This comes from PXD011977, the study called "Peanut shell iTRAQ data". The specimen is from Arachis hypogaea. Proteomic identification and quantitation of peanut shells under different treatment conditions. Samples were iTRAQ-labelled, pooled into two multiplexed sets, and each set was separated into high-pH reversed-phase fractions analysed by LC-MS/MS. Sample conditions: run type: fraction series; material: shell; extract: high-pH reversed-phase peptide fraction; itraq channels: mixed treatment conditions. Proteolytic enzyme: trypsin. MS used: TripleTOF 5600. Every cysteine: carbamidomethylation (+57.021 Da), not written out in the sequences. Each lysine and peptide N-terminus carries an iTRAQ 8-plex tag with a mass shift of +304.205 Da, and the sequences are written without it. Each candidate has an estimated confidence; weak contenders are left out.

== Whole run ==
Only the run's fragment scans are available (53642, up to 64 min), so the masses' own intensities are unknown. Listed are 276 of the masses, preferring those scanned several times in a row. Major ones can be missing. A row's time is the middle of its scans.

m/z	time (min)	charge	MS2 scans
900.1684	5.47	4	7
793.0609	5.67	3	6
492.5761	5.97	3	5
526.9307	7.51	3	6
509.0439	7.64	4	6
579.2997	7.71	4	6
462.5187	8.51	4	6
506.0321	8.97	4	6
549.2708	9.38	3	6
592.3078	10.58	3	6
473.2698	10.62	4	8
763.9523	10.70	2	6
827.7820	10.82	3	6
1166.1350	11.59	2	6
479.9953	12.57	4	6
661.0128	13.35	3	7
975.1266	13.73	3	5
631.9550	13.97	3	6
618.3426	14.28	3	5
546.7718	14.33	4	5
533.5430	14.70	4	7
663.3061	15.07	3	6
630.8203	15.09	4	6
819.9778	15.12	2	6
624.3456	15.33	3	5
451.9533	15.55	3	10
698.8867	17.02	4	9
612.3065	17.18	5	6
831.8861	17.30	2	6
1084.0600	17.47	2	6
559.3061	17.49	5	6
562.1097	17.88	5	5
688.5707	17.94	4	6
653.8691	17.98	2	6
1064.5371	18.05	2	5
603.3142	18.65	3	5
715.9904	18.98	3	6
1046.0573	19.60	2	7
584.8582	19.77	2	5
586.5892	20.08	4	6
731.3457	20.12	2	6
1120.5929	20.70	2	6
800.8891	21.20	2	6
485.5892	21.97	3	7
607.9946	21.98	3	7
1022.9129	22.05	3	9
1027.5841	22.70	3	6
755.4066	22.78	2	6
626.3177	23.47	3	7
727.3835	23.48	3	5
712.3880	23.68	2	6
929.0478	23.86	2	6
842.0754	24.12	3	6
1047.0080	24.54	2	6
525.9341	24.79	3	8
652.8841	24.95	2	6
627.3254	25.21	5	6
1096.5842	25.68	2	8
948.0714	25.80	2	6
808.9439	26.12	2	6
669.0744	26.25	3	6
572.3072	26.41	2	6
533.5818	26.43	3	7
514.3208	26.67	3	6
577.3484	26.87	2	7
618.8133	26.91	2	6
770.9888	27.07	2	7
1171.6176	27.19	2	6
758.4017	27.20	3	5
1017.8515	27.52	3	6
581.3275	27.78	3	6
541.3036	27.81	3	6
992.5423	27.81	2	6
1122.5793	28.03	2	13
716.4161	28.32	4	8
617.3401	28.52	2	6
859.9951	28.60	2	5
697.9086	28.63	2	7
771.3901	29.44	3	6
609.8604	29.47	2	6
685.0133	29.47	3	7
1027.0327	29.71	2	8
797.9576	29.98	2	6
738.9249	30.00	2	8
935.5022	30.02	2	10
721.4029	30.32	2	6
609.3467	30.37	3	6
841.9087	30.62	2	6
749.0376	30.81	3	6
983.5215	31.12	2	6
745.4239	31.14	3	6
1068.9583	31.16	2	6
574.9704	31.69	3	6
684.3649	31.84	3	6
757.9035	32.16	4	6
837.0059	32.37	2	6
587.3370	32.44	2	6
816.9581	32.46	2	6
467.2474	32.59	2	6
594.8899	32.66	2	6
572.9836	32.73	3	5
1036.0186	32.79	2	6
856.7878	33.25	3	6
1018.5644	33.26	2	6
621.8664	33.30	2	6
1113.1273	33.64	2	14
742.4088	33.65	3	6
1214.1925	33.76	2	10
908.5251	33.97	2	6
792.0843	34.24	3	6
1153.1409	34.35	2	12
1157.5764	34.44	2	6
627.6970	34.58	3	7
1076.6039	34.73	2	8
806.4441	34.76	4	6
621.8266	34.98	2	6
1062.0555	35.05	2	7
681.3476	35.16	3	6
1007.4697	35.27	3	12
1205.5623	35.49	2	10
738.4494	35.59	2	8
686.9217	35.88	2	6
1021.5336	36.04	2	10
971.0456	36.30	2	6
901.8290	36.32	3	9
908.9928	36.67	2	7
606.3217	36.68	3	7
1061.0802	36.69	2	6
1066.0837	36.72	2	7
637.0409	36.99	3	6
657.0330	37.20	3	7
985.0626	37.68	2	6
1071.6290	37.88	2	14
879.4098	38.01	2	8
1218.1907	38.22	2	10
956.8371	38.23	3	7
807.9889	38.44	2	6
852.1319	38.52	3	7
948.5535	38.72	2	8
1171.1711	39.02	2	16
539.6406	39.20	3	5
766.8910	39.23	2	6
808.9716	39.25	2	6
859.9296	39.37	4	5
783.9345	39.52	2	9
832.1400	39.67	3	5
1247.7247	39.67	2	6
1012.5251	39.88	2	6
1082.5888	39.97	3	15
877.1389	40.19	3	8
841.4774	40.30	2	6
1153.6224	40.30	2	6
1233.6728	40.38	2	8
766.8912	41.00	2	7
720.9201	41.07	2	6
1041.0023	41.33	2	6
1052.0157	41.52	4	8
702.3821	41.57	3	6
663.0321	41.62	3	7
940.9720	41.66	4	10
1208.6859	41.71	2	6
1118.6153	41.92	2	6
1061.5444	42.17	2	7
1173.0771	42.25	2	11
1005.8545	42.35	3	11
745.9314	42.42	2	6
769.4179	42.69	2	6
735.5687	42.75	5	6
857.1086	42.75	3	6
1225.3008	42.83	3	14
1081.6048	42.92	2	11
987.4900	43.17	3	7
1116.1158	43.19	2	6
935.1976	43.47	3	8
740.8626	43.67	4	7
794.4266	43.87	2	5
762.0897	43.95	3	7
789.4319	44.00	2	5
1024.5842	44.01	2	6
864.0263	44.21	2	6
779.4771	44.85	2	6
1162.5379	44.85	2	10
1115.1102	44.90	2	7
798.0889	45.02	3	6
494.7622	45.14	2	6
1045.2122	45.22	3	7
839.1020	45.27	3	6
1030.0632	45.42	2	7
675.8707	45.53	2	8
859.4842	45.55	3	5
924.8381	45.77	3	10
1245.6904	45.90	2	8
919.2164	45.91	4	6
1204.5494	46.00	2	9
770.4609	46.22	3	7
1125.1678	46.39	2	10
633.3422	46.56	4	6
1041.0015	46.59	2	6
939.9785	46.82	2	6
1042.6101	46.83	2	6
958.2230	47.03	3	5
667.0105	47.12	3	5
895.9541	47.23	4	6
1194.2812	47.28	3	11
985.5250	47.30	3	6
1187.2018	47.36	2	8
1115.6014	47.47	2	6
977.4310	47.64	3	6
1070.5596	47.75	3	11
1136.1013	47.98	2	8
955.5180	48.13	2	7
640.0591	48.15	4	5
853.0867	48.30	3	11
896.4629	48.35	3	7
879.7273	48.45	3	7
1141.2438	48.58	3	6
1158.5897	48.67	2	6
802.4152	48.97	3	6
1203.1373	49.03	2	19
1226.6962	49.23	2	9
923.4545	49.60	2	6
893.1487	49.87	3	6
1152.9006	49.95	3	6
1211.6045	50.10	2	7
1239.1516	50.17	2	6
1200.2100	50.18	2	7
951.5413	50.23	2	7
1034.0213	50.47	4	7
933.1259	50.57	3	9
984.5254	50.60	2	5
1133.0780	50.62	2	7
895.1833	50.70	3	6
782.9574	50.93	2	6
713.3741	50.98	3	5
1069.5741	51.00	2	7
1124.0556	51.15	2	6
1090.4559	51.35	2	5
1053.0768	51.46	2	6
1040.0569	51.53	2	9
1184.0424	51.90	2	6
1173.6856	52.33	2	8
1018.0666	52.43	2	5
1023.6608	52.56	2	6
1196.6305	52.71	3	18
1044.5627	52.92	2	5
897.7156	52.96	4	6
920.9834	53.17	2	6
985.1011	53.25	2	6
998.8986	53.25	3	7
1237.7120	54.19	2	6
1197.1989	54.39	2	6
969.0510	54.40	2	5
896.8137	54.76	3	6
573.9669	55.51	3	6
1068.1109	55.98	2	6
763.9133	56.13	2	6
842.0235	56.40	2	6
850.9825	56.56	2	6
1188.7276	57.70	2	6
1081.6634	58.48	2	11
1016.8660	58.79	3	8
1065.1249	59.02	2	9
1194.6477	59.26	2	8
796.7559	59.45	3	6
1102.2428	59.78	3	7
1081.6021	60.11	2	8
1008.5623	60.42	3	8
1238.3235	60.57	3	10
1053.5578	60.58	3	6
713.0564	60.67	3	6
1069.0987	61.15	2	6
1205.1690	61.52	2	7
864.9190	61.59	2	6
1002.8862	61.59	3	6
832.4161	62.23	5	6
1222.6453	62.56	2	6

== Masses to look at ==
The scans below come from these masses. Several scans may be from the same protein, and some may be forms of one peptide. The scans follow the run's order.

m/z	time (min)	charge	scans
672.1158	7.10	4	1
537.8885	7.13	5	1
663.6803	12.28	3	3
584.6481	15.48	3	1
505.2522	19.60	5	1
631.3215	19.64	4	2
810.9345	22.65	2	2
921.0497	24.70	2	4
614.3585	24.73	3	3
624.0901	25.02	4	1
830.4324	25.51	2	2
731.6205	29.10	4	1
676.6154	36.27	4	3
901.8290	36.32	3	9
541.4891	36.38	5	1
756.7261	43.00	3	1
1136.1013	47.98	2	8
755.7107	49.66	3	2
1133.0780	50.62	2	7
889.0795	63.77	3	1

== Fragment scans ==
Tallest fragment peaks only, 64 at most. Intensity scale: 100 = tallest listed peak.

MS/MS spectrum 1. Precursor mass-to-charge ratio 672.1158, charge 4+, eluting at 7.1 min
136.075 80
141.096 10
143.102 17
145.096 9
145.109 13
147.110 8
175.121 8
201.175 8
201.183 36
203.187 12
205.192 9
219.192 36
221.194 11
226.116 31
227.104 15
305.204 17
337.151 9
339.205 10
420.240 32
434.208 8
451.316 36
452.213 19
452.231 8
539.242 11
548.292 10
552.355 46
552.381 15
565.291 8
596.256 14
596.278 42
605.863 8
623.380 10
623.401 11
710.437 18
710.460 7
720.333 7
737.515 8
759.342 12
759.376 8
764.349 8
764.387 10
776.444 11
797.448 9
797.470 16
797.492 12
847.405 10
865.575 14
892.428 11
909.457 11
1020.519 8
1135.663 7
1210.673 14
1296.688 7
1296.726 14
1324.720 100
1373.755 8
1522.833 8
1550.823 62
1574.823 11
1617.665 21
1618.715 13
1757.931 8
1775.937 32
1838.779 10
Peak labels: 451.32 is y1 +K | 552.36 is y2 +T | 623.40 is y3 +A | 710.44 is y4 +S | 797.47 is y5 +S | 1135.66 is y8 +PQL | 420.24 is b1 +D | 548.29 is b2 +Q | 764.39 is b4 +SE | 892.43 is b5 +Q | 1324.72 is b6 +K | 1550.82 is b8 +PE | 1775.94 is b10 +PQ | 1757.93 is b10-H2O | 1296.73 is a6 | 1522.83 is a8 | 452.21 is int(PEPQ)
Candidates, best first:
1. DQSEQKPEPQLSSATK (almost certain)

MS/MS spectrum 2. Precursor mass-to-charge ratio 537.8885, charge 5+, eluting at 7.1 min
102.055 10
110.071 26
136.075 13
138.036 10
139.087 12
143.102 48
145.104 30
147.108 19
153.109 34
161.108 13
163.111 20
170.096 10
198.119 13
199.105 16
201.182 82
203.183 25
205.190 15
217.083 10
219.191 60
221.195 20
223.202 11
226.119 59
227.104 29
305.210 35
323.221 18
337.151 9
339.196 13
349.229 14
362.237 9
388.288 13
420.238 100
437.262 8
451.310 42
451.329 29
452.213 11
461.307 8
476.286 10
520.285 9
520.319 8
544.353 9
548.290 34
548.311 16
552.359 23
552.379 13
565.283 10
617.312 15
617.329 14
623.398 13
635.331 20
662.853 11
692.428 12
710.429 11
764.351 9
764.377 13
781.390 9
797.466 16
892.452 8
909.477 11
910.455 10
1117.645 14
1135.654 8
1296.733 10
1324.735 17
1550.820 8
Same neutral mass as scan 1, in a different charge state and at about the same time. The peaks in common include scan 1's b6, b8, y1, y2, y3, y4, y5 and y8.
Peak labels: 451.31 is y1 +K | 552.36 is y2 +T | 623.40 is y3 +A | 710.43 is y4 +S | 797.47 is y5 +S | 1135.65 is y8 +PQL | 420.24 is b1 +D | 548.29 is b2 +Q | 635.33 is b3 +S | 764.38 is b4 +E | 1324.74 is b6 +QK | 662.85 is b6++ | 1550.82 is b8 +PE | 692.43 is y4-H2O | 1117.65 is y8-H2O | 617.31 is b3-H2O | 1296.73 is a6 | 452.21 is int(PEPQ) | 102.06 is imm. E | 305.21 is whole tag
Candidates, best first:
1. DQSEQKPEPQLSSATK (almost certain)

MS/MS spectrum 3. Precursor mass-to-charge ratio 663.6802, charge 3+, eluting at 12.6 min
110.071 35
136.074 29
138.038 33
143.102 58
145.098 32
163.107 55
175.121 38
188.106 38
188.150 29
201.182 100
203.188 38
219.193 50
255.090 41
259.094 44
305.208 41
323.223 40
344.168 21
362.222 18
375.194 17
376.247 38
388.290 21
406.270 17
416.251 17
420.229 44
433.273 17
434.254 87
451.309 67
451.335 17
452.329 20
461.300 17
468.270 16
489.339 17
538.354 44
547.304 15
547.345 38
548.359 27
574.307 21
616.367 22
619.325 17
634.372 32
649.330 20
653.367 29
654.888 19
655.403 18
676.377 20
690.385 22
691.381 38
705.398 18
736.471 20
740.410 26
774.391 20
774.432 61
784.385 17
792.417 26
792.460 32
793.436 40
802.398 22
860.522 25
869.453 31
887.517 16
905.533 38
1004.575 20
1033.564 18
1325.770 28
Peak labels: 538.35 is y2 +SK | 653.37 is y3 +D | 740.41 is y4 +S | 869.45 is y5 +E | 434.25 is b1 +E | 547.35 is b2 +L | 634.37 is b3 +S | 691.38 is b4 +G | 905.53 is b6 +TL | 1033.56 is b7 +Q | 616.37 is b3-H2O | 774.43 is b5-H2O | 887.52 is b6-H2O
Candidates, best first:
1. ELSGTLQSESDSK (almost certain)

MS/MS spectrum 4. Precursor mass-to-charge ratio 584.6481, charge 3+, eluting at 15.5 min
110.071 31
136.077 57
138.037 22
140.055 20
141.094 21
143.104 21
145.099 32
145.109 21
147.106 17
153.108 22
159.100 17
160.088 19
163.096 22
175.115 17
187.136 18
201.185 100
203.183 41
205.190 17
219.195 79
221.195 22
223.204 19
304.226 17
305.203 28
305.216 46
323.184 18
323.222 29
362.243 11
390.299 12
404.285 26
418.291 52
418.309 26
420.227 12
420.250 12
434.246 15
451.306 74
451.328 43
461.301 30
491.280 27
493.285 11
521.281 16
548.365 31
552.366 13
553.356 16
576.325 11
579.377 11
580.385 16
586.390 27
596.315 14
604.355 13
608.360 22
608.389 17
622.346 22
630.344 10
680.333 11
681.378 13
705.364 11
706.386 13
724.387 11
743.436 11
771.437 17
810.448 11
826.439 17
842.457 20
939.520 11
Peak labels: 548.37 is y2 +PK | 491.28 is y6++ | 404.29 is b1 +V | 461.30 is b2 +G | 608.36 is b3 +F | 771.44 is b4 +Y | 842.46 is b5 +A | 580.39 is a3 | 743.44 is a4 | 136.08 is imm. Y
Candidates, best first:
1. VGFYATTCPK (almost certain)

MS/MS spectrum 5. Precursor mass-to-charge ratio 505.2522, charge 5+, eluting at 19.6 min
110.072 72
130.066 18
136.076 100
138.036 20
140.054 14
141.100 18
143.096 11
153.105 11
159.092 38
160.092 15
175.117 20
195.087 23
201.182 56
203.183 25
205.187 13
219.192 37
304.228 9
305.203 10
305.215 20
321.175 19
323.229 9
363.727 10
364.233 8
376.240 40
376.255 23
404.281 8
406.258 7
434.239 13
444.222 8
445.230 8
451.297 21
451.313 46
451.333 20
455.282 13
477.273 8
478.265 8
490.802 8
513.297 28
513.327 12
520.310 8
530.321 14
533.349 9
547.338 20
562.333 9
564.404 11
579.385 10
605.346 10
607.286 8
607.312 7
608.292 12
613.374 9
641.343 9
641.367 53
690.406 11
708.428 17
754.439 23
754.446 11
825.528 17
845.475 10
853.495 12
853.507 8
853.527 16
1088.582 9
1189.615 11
Peak labels: 451.31 is y1 +K | 579.39 is y2 +Q | 708.43 is y3 +E | 845.48 is y4 +H | 1088.58 is y6 +WG | 1189.62 is y7 +T | 376.26 is b1 +A | 641.37 is b3 +HQ | 754.45 is b4 +L | 853.53 is b5 +V | 690.41 is y3-H2O | 613.37 is a3 | 825.53 is a5 | 110.07 is imm. H | 136.08 is imm. Y | 159.09 is imm. W | 305.22 is whole tag
Candidates, best first:
1. AHQLVMEGYTWGHEQK (almost certain)

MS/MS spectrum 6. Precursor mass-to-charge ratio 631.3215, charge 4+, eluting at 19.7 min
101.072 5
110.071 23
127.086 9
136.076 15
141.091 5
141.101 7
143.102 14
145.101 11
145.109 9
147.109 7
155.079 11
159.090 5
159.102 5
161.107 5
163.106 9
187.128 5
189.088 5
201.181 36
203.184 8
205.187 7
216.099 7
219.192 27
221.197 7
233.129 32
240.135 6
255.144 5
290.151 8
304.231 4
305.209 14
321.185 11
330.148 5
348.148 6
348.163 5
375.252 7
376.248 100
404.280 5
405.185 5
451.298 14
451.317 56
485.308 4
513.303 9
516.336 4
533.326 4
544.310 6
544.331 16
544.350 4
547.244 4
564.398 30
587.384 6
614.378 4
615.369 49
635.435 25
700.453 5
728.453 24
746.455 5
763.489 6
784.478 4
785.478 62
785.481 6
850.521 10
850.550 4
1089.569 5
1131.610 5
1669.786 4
Peak labels: 451.32 is y1 +K | 1669.79 is y11 | 376.25 is b1 +A | 513.30 is b2 +H | 321.19 is b3++ +Q | 485.31 is a2 | 110.07 is imm. H | 136.08 is imm. Y | 159.09 is imm. W | 305.21 is whole tag
Candidates, best first:
1. AHQLVMEGYTWGHEQK (highly likely)

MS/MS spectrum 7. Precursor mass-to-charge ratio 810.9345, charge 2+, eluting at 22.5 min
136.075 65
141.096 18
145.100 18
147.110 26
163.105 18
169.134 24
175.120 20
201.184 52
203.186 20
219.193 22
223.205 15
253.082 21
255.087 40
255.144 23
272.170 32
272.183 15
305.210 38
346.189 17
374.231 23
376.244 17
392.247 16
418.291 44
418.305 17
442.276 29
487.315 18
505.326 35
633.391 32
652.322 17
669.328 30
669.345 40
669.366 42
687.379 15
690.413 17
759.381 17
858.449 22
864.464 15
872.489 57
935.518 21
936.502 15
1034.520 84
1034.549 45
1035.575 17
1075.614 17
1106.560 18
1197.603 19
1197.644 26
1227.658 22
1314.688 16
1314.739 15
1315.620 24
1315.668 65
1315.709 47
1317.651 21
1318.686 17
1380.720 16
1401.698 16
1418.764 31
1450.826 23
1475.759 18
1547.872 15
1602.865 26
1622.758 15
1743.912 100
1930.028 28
Peak labels: 175.12 is y1 +R | 272.17 is y2 +P | 442.28 is y4 +GL | 759.38 is y7 +MGE | 858.45 is y8 +V | 1227.66 is y12 | 392.25 is b1 +S | 505.33 is b2 +L | 690.41 is b4 +NA | 255.14 is y2-NH3 | 487.32 is b2-H2O | 305.21 is whole tag
Candidates, best first:
1. SLNAAVMGEGLPR via the M+2 peak (highly likely)

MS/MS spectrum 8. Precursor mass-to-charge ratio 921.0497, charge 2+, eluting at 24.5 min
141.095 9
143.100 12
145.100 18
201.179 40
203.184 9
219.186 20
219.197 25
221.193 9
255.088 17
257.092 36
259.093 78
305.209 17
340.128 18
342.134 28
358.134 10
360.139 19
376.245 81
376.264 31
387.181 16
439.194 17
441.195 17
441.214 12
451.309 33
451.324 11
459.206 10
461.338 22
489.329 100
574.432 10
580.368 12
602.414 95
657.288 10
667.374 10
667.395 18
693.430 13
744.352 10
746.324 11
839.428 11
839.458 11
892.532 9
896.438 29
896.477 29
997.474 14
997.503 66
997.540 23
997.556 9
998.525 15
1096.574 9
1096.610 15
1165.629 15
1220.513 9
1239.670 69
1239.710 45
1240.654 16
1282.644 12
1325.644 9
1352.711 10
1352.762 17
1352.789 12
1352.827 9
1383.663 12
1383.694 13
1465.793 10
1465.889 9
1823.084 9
Peak labels: 451.32 is y1 +K | 580.37 is y2 +E | 693.43 is y3 +L | 892.53 is y5 +QA | 1239.67 is y8 +PYS | 1352.76 is y9 +L | 376.25 is b1 +A | 489.33 is b2 +I | 602.41 is b3 +L | 461.34 is a2 | 574.43 is a3 | 305.21 is whole tag
Candidates, best first:
1. AILPYSQALEK (almost certain)

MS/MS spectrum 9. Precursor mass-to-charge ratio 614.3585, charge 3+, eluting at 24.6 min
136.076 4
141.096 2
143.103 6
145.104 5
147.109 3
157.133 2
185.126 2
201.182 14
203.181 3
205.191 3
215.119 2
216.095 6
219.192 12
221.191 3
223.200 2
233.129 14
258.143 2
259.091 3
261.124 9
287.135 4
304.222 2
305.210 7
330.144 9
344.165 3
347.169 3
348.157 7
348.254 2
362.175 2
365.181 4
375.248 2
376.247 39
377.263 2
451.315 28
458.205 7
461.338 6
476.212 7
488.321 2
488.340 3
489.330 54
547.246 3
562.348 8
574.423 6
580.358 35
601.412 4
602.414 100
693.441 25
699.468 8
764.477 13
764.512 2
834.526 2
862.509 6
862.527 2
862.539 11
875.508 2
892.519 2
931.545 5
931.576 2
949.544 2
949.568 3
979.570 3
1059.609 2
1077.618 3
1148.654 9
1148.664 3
Same neutral mass as scan 8, at another charge and at about the same time. Recurring here: scan 8's b1, b2, b3, y1, y2 and y3.
Peak labels: 451.32 is y1 +K | 580.36 is y2 +E | 693.44 is y3 +L | 764.48 is y4 +A | 979.57 is y6 +SQ | 376.25 is b1 +A | 489.33 is b2 +I | 602.41 is b3 +L | 699.47 is b4 +P | 862.53 is b5 +Y | 949.57 is b6 +S | 1077.62 is b7 +Q | 1148.66 is b8 +A | 562.35 is y2-H2O | 875.51 is y5-NH3 | 931.55 is b6-H2O | 1059.61 is b7-H2O | 348.25 is a1 | 461.34 is a2 | 574.42 is a3 | 157.13 is int(AL-CO) | 185.13 is int(AL) | 216.10 is int(SQ) | 233.13 is int(PY-CO) | 261.12 is int(PY) | 287.14 is int(SQA) | 476.21 is int(PYSQ) | 547.25 is int(PYSQA) | 136.08 is imm. Y | 305.21 is whole tag
Candidates, best first:
1. AILPYSQALEK (almost certain)

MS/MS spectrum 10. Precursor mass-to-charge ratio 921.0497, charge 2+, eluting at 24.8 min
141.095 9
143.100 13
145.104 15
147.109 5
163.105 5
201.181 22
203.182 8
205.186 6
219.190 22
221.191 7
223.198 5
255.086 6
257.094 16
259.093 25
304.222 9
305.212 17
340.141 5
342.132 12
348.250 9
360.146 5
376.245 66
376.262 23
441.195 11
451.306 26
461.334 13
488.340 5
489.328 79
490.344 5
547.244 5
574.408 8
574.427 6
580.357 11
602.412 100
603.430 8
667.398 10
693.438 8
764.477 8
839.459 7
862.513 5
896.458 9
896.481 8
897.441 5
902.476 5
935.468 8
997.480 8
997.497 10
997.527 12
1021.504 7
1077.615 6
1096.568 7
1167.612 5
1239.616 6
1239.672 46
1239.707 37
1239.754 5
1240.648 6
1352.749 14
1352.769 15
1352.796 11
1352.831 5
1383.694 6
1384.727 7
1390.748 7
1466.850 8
Same precursor as scan 8 and at about the same time. The peaks in common include scan 8's b1, b2, b3, y2, y3, y8 and y9.
Peak labels: 451.31 is y1 +K | 580.36 is y2 +E | 693.44 is y3 +L | 764.48 is y4 +A | 1239.67 is y8 | 1352.77 is y9 +L | 376.25 is b1 +A | 489.33 is b2 +I | 602.41 is b3 +L | 862.51 is b5 +PY | 1077.62 is b7 +SQ | 348.25 is a1 | 461.33 is a2 | 574.43 is a3 | 547.24 is int(PYSQA) | 305.21 is whole tag
Candidates, best first:
1. AILPYSQALEK (almost certain)

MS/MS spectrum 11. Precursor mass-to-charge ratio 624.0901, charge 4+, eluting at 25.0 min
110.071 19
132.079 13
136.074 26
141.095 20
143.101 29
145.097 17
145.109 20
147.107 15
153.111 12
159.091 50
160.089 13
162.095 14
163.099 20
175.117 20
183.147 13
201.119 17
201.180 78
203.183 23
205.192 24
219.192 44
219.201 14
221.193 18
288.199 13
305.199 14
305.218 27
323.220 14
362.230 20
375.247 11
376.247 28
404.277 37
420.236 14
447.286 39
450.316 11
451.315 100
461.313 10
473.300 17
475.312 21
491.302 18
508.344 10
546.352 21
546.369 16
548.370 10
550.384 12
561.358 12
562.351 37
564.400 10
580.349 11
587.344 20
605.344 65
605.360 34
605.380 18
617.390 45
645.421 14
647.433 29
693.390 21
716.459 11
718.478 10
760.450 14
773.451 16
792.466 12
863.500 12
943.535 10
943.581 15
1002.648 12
Peak labels: 451.32 is y1 +K | 550.38 is y2 +V | 647.43 is y3 +P | 718.48 is y4 +A | 404.28 is b1 +V | 605.36 is b3 +SN | 773.45 is b5 +PA | 473.30 is b2-H2O | 587.34 is b3-H2O
Candidates, best first:
1. VSNPAGGQSNILFGEAPVK (highly likely)

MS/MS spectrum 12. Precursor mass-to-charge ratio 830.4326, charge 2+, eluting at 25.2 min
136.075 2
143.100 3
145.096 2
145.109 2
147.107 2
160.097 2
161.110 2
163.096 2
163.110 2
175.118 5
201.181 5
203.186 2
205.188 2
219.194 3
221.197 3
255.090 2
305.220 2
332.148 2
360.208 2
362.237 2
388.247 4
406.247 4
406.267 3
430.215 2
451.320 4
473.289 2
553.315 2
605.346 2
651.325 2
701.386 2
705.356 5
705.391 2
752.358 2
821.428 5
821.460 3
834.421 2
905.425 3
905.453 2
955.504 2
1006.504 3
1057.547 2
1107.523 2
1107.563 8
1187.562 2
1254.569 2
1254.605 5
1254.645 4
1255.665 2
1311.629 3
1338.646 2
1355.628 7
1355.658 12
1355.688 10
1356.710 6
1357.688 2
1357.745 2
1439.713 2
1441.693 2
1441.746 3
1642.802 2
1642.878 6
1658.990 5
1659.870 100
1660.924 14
Peak labels: 175.12 is y1 +R | 360.21 is y3 +NA | 473.29 is y4 +L | 834.42 is y7 +ETM | 905.45 is y8 +A | 1006.50 is y9 +T | 1107.56 is y10 +T | 1254.61 is y11 +F | 406.27 is b1 +T | 955.50 is b6 | 821.43 is precursor-H2O++ | 1659.87 is precursor
Candidates, best first:
1. TFTTAETMLNAR (highly likely)

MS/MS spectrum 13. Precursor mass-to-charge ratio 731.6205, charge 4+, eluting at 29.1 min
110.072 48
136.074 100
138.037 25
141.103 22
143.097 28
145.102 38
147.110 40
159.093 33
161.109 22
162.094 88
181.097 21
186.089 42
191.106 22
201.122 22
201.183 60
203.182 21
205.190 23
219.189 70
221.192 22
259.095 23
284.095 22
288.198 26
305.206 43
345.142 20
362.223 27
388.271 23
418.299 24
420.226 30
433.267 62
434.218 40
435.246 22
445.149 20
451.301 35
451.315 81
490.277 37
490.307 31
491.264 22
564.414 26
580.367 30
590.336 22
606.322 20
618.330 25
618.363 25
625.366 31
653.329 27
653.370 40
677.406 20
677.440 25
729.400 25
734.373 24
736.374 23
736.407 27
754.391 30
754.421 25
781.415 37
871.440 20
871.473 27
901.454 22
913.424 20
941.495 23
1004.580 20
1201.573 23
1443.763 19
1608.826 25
Peak labels: 451.32 is y1 +K | 1608.83 is y11 | 433.27 is b2 +GA | 754.39 is b5 +GYT | 901.45 is b6 +F | 1201.57 is b9 +GQD | 736.41 is b5-H2O | 110.07 is imm. H | 136.07 is imm. Y
Candidates, best first:
1. GAGYTFGQDISEQFNHTNSLK via the M+1 peak (less likely)
2. GAGYTFGQDISEQFN[+0.9840]HTNSLK (less likely)

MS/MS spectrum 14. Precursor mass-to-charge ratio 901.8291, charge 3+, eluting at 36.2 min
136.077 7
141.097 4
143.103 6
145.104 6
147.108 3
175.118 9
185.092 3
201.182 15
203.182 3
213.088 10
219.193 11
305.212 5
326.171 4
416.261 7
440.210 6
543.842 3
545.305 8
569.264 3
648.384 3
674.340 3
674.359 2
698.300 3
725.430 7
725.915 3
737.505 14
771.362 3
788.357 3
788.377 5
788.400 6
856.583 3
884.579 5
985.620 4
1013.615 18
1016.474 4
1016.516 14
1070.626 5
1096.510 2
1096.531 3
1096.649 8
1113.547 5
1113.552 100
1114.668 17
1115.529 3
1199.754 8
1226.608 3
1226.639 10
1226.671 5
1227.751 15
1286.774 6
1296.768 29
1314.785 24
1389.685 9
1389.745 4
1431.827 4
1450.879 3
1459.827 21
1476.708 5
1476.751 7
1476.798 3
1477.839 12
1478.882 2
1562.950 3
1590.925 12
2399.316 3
Peak labels: 175.12 is y1 +R | 416.26 is y3 +QL | 545.31 is y4 +E | 674.34 is y5 +E | 788.40 is y6 +N | 1016.52 is y8 +DL | 1113.55 is y9 +P | 1226.64 is y10 +L | 1389.69 is y11 +Y | 1476.75 is y12 +S | 737.51 is b1 +K | 884.58 is b2 +F | 1013.62 is b3 +E | 1114.67 is b4 +T | 1227.75 is b5 +L | 1314.79 is b6 +S | 1477.84 is b7 +Y | 1590.93 is b8 +L | 771.36 is y6-NH3 | 1096.53 is y9-NH3 | 1096.65 is b4-H2O | 1296.77 is b6-H2O | 1459.83 is b7-H2O | 856.58 is a2 | 985.62 is a3 | 1199.75 is a5 | 185.09 is int(PD-CO) | 213.09 is int(PD) | 326.17 is int(LPD) | 440.21 is int(PDLN) | 698.30 is int(PDLNEE) | 136.08 is imm. Y | 305.21 is whole tag
Candidates, best first:
1. KFETLSYLPDLNEEQLR (almost certain)

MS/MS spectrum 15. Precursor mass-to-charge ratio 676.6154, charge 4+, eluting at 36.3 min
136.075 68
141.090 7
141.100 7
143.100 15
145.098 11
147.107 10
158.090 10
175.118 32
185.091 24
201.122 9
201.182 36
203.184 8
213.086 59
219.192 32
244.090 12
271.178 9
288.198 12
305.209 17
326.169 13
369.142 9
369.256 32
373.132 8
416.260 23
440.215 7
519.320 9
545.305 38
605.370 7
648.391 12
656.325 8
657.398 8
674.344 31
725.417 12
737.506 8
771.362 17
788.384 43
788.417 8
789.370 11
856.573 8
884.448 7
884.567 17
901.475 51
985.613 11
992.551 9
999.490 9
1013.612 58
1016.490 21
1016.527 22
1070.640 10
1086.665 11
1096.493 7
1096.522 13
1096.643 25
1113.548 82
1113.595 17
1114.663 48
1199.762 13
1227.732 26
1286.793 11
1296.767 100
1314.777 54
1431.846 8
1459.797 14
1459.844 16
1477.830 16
The same neutral mass as scan 14, in a different charge state and at about the same time. Shared peaks include scan 14's b6, b7, y1, y3, y4, y5, y6 and y9.
Peak labels: 175.12 is y1 +R | 288.20 is y2 +L | 416.26 is y3 +Q | 545.31 is y4 +E | 674.34 is y5 +E | 788.38 is y6 +N | 901.48 is y7 +L | 1016.49 is y8 +D | 1113.55 is y9 +P | 737.51 is b1 +K | 369.26 is b1++ | 884.57 is b2 +F | 1013.61 is b3 +E | 1114.66 is b4 +T | 1227.73 is b5 +L | 1314.78 is b6 +S | 1477.83 is b7 +Y | 158.09 is y1-NH3 | 271.18 is y2-NH3 | 656.33 is y5-H2O | 771.36 is y6-NH3 | 884.45 is y7-NH3 | 999.49 is y8-NH3 | 1096.52 is y9-NH3 | 1096.64 is b4-H2O | 605.37 is b5-H2O++ | 1296.77 is b6-H2O | 1459.84 is b7-H2O | 856.57 is a2 | 985.61 is a3 | 1086.67 is a4 | 185.09 is int(PD-CO) | 201.12 is int(LS) | 213.09 is int(PD) | 244.09 is int(NE) | 326.17 is int(LPD) | 373.13 is int(NEE) | 136.08 is imm. Y | 305.21 is whole tag
Candidates, best first:
1. KFETLSYLPDLNEEQLR (almost certain)

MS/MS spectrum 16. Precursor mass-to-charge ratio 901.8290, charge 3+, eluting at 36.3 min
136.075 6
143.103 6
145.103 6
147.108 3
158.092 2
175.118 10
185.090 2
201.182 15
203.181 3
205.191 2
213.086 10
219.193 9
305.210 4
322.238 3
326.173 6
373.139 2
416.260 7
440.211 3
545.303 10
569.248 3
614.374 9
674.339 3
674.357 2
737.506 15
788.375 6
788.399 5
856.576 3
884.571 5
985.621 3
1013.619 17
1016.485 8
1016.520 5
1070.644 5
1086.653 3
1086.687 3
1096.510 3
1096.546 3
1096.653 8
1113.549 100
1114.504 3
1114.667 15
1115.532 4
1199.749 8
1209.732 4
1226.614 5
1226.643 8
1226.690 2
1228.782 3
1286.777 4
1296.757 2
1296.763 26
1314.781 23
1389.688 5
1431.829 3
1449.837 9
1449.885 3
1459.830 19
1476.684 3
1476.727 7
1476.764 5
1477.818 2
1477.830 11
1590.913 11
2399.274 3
Same precursor as scan 14 and at about the same time. The peaks in common include that scan's y3, y4, y5, y6, y9, y10, y11 and y12.
Peak labels: 175.12 is y1 +R | 416.26 is y3 +QL | 545.30 is y4 +E | 674.34 is y5 +E | 788.40 is y6 +N | 1016.49 is y8 +DL | 1113.55 is y9 +P | 1226.64 is y10 +L | 1389.69 is y11 +Y | 1476.73 is y12 +S | 737.51 is b1 +K | 884.57 is b2 +F | 1013.62 is b3 +E | 1114.67 is b4 +T | 614.37 is b5++ +L | 1314.78 is b6 +S | 1477.83 is b7 +Y | 1590.91 is b8 +L | 158.09 is y1-NH3 | 1096.51 is y9-NH3 | 1096.65 is b4-H2O | 1209.73 is b5-H2O | 1296.76 is b6-H2O | 1459.83 is b7-H2O | 2399.27 is b15-NH3 | 856.58 is a2 | 985.62 is a3 | 185.09 is int(PD-CO) | 213.09 is int(PD) | 440.21 is int(PDLN) | 136.08 is imm. Y | 305.21 is whole tag
Candidates, best first:
1. KFETLSYLPDLNEEQLR (almost certain)

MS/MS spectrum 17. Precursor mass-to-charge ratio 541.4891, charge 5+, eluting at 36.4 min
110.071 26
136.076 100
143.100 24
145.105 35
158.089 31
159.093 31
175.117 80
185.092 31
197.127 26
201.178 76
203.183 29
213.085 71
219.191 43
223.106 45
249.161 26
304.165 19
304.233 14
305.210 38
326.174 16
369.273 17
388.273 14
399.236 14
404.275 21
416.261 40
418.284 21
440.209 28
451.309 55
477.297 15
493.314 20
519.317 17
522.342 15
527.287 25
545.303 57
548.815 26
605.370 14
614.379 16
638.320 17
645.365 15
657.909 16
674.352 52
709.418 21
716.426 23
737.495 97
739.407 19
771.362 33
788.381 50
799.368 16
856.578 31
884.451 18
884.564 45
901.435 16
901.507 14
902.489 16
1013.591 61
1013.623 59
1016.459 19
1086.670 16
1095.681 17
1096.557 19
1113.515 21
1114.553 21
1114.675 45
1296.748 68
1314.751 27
The same neutral mass as scan 15, in a different charge state and at about the same time. Recurring here: scan 15's b2, b3, b4, y1, y3, y4, y5 and y6.
Peak labels: 175.12 is y1 +R | 416.26 is y3 +QL | 545.30 is y4 +E | 674.35 is y5 +E | 788.38 is y6 +N | 884.56 is b2 +KF | 1013.62 is b3 +E | 1114.68 is b4 +T | 614.38 is b5++ +L | 657.91 is b6++ +S | 399.24 is y3-NH3 | 527.29 is y4-H2O | 771.36 is y6-NH3 | 884.45 is y7-NH3 | 901.44 is y15-H2O++ | 605.37 is b5-H2O++ | 856.58 is a2 | 1086.67 is a4 | 136.08 is imm. Y | 305.21 is whole tag
Candidates, best first:
1. KFETLSYLPDLNEEQLR (almost certain)

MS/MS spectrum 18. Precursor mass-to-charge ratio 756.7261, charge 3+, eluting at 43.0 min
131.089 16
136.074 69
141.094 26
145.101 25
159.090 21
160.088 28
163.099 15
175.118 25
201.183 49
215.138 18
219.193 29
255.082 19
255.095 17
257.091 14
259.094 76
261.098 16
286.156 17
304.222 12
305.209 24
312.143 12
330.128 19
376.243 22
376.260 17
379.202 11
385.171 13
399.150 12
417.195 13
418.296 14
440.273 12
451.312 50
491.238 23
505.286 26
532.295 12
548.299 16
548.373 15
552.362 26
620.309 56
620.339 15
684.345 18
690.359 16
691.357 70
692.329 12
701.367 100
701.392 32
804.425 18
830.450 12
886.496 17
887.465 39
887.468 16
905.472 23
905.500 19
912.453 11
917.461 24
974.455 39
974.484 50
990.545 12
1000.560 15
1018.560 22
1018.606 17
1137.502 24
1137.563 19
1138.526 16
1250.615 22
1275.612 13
Peak labels: 175.12 is y1 +R | 491.24 is y4 +GMQ | 701.37 is y6 +PI | 917.46 is y8 +SE | 974.48 is y9 +G | 1250.62 is y11 +LY | 376.24 is b1 +A | 505.29 is b2 +E | 620.31 is b3 +N[+0.9840] | 691.36 is b4 +A | 804.43 is b5 +L | 905.50 is b6 +T | 1018.56 is b7 +L | 286.16 is y2-NH3 | 417.20 is y3-NH3 | 684.35 is y6-NH3 | 887.47 is b6-H2O | 1000.56 is b7-H2O | 136.07 is imm. Y | 305.21 is whole tag
Candidates, best first:
1. AEN[+0.9840]ALTLLYGSEPIGMQR (almost certain)

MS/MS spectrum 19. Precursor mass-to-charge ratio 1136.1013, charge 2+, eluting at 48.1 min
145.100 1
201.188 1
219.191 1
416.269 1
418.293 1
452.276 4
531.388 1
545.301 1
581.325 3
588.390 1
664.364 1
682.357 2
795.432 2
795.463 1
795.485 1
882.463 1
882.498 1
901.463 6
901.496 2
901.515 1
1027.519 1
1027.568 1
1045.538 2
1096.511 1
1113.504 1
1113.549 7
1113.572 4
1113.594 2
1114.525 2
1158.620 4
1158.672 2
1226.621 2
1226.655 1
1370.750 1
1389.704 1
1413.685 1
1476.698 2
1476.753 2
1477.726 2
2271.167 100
Compared with scan 15, the neutral mass is about 432.24 Da lighter. The peaks in common include that scan's y3, y4, y7 and y9.
Peak labels: 416.27 is y3 +QLR | 545.30 is y4 +E | 901.46 is y7 +LNE | 1113.55 is y9 +PD | 1226.62 is y10 +L | 1389.70 is y11 +Y | 1476.75 is y12 +S | 452.28 is b1 +F | 581.33 is b2 +E | 795.46 is b4 +TL | 882.50 is b5 +S | 1045.54 is b6 +Y | 1158.62 is b7 +L | 1096.51 is y9-NH3 | 664.36 is b3-H2O | 2271.17 is precursor
Candidates, best first:
1. FETLSYLPDLNEEQLR (almost certain)

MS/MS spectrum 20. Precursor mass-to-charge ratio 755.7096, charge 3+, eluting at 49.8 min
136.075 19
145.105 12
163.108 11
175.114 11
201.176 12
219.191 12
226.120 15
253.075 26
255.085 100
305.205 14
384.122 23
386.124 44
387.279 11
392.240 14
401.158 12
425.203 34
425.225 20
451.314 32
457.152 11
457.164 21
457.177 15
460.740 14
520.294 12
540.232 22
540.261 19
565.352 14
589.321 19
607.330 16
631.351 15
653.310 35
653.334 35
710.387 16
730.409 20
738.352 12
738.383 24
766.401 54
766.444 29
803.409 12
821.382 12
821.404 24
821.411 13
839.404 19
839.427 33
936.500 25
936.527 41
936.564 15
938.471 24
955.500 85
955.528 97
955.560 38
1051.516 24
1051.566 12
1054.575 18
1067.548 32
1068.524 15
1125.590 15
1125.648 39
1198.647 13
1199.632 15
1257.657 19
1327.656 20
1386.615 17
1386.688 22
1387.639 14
Peak labels: 540.23 is y4 | 653.33 is y5 +L | 766.40 is y6 +L | 936.53 is y8 +GI | 1327.66 is y11 +EFD | 392.24 is b1 +S | 520.29 is b2 +Q | 607.33 is b3 +S | 738.38 is b4 +M | 839.43 is b5 +T | 1067.55 is b7 +VE | 821.40 is y14-NH3++ | 589.32 is b3-H2O | 821.41 is b5-H2O | 710.39 is a4 | 136.08 is imm. Y
Candidates, best first:
1. SQSMTVEFDGILLDYSR (almost certain)

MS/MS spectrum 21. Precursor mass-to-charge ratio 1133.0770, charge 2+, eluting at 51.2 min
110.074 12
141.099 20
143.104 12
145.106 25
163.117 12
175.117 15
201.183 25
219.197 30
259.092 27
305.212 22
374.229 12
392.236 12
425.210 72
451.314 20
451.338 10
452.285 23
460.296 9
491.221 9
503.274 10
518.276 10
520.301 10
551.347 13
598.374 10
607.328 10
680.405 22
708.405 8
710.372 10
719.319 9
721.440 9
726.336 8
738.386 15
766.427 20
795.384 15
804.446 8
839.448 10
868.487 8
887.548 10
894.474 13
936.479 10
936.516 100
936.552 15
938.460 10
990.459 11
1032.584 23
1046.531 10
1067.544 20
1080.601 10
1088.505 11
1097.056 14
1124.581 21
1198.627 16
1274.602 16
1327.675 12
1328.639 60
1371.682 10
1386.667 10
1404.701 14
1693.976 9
The same neutral mass as scan 20, at another charge. Shared peaks include that scan's b2, b3, b4, b7, y8 and y11.
Peak labels: 175.12 is y1 +R | 425.21 is y3 +YS | 936.52 is y8 | 1198.63 is y10 +FD | 1327.68 is y11 +E | 520.30 is b2 +SQ | 607.33 is b3 +S | 738.39 is b4 +M | 1067.54 is b7 +TVE | 1386.67 is b10 +FDG | 503.27 is b2-NH3 | 1124.58 is precursor-NH3++ | 305.21 is whole tag
Candidates, best first:
1. SQSMTVEFDGILLDYSR (almost certain)

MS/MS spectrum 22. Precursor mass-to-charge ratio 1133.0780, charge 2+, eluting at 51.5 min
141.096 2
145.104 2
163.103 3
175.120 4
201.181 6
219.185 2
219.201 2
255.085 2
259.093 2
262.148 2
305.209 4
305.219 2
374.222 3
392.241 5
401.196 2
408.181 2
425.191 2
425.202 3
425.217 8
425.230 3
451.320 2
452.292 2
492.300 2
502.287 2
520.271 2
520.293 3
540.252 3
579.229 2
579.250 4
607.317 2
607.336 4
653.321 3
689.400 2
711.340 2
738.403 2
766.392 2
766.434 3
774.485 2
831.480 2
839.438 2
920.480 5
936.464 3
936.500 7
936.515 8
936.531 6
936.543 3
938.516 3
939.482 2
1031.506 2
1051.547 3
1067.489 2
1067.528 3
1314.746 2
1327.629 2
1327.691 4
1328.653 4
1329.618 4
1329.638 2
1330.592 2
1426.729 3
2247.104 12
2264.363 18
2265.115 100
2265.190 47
Same precursor as scan 21 and at about the same time. Shared peaks include that scan's b2, b3, b7, y1, y3 and y8.
Peak labels: 175.12 is y1 +R | 262.15 is y2 +S | 425.22 is y3 +Y | 540.25 is y4 +D | 653.32 is y5 +L | 936.52 is y8 +GIL | 1051.55 is y9 +D | 1327.63 is y11 +EF | 1426.73 is y12 +V | 392.24 is b1 +S | 520.29 is b2 +Q | 607.34 is b3 +S | 839.44 is b5 +MT | 1067.53 is b7 +VE | 1329.64 is b9 +FD | 408.18 is y3-NH3 | 502.29 is b2-H2O | 920.48 is b6-H2O | 492.30 is a2
Candidates, best first:
1. SQSMTVEFDGILLDYSR (almost certain)

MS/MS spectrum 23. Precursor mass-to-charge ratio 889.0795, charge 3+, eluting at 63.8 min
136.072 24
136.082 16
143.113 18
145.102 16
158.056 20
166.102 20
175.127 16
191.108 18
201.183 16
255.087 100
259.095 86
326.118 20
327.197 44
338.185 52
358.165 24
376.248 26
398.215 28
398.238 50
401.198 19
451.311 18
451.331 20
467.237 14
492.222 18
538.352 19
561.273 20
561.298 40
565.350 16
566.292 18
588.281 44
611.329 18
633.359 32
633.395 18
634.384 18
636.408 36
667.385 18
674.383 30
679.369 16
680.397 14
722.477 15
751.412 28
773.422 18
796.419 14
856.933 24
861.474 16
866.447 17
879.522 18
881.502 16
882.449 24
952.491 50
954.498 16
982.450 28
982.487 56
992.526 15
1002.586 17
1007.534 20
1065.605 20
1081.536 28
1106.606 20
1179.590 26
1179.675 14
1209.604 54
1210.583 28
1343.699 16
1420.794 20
Peak labels: no ion series assigned
Candidates, best first: no peptide assigned

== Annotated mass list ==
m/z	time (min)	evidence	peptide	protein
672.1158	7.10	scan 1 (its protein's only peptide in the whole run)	DQSEQKPEPQLSSATK	Pentacotripeptide-repeat region of PRORP domain-containing protein (A0A444XX80) (rests on one peptide)
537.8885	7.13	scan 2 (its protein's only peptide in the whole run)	DQSEQKPEPQLSSATK	Pentacotripeptide-repeat region of PRORP domain-containing protein (A0A444XX80) (rests on one peptide)
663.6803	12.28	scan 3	ELSGTLQSESDSK	DUF4057 domain-containing protein (A0A445B915)
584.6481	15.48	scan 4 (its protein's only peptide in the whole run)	VGFYATTCPK	Peroxidase (A0A445BAJ7) (rests on one peptide)
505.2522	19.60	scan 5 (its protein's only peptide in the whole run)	AHQLVMEGYTWGHEQK	a variant or close relative of Serine/threonine-protein phosphatase (A0A445CM50) (rests on one peptide)
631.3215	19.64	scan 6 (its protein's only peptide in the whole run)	AHQLVMEGYTWGHEQK	a variant or close relative of Serine/threonine-protein phosphatase (A0A445CM50) (rests on one peptide)
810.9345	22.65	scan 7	SLNAAVMGEGLPR via the M+2 peak	Clustered mitochondria protein homolog (A0A445BZL8)
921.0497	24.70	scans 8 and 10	AILPYSQALEK	Glucose-6-phosphate isomerase (A0A444X813)
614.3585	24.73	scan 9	AILPYSQALEK	Glucose-6-phosphate isomerase (A0A444X813)
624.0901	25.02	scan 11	VSNPAGGQSNILFGEAPVK	DUF4057 domain-containing protein (A0A445B915)
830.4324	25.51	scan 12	TFTTAETMLNAR	Glucose-6-phosphate isomerase (A0A444X813)
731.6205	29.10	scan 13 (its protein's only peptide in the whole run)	GAGYTFGQDISEQFNHTNSLK via the M+1 peak (only a guess)	Serine/threonine-protein phosphatase (A0A445CM50), if the peptide is right (rests on one peptide)
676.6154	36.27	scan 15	KFETLSYLPDLNEEQLR	RBCS
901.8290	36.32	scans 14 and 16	KFETLSYLPDLNEEQLR	RBCS
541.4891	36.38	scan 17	KFETLSYLPDLNEEQLR	RBCS
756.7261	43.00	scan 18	AEN[+0.9840]ALTLLYGSEPIGMQR	Clustered mitochondria protein homolog (A0A445BZL8)
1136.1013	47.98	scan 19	FETLSYLPDLNEEQLR	RBCS
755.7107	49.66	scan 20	SQSMTVEFDGILLDYSR	Glucose-6-phosphate isomerase (A0A444X813)
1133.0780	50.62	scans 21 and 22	SQSMTVEFDGILLDYSR	Glucose-6-phosphate isomerase (A0A444X813)
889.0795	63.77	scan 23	unknown	-

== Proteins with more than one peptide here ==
- Scans 3 and 11: 2 peptides of DUF4057 domain-containing protein (Ahy_A10g050278, A0A445B915). These scans cover residues 142-154 and 212-230 of its 304 residues.
- Scans 7 and 18: 2 peptides of Clustered mitochondria protein homolog (Ahy_A08g040321, A0A445BZL8). These scans cover residues 370-387 and 1295-1307 of its 1419 residues.
- Scans 8, 9, 10, 12, 20, 21 and 22: 3 peptides of Glucose-6-phosphate isomerase (Ahy_B10g105390, A0A444X813). These scans cover residues 38-54, 214-225 and 339-349 of its 568 residues.
- Scans 14, 15, 16, 17 and 19: 2 peptides of Ribulose bisphosphate carboxylase small subunit, chloroplastic (RBCS, A0A444X9E1). These scans cover residues 69-85 of its 181 residues.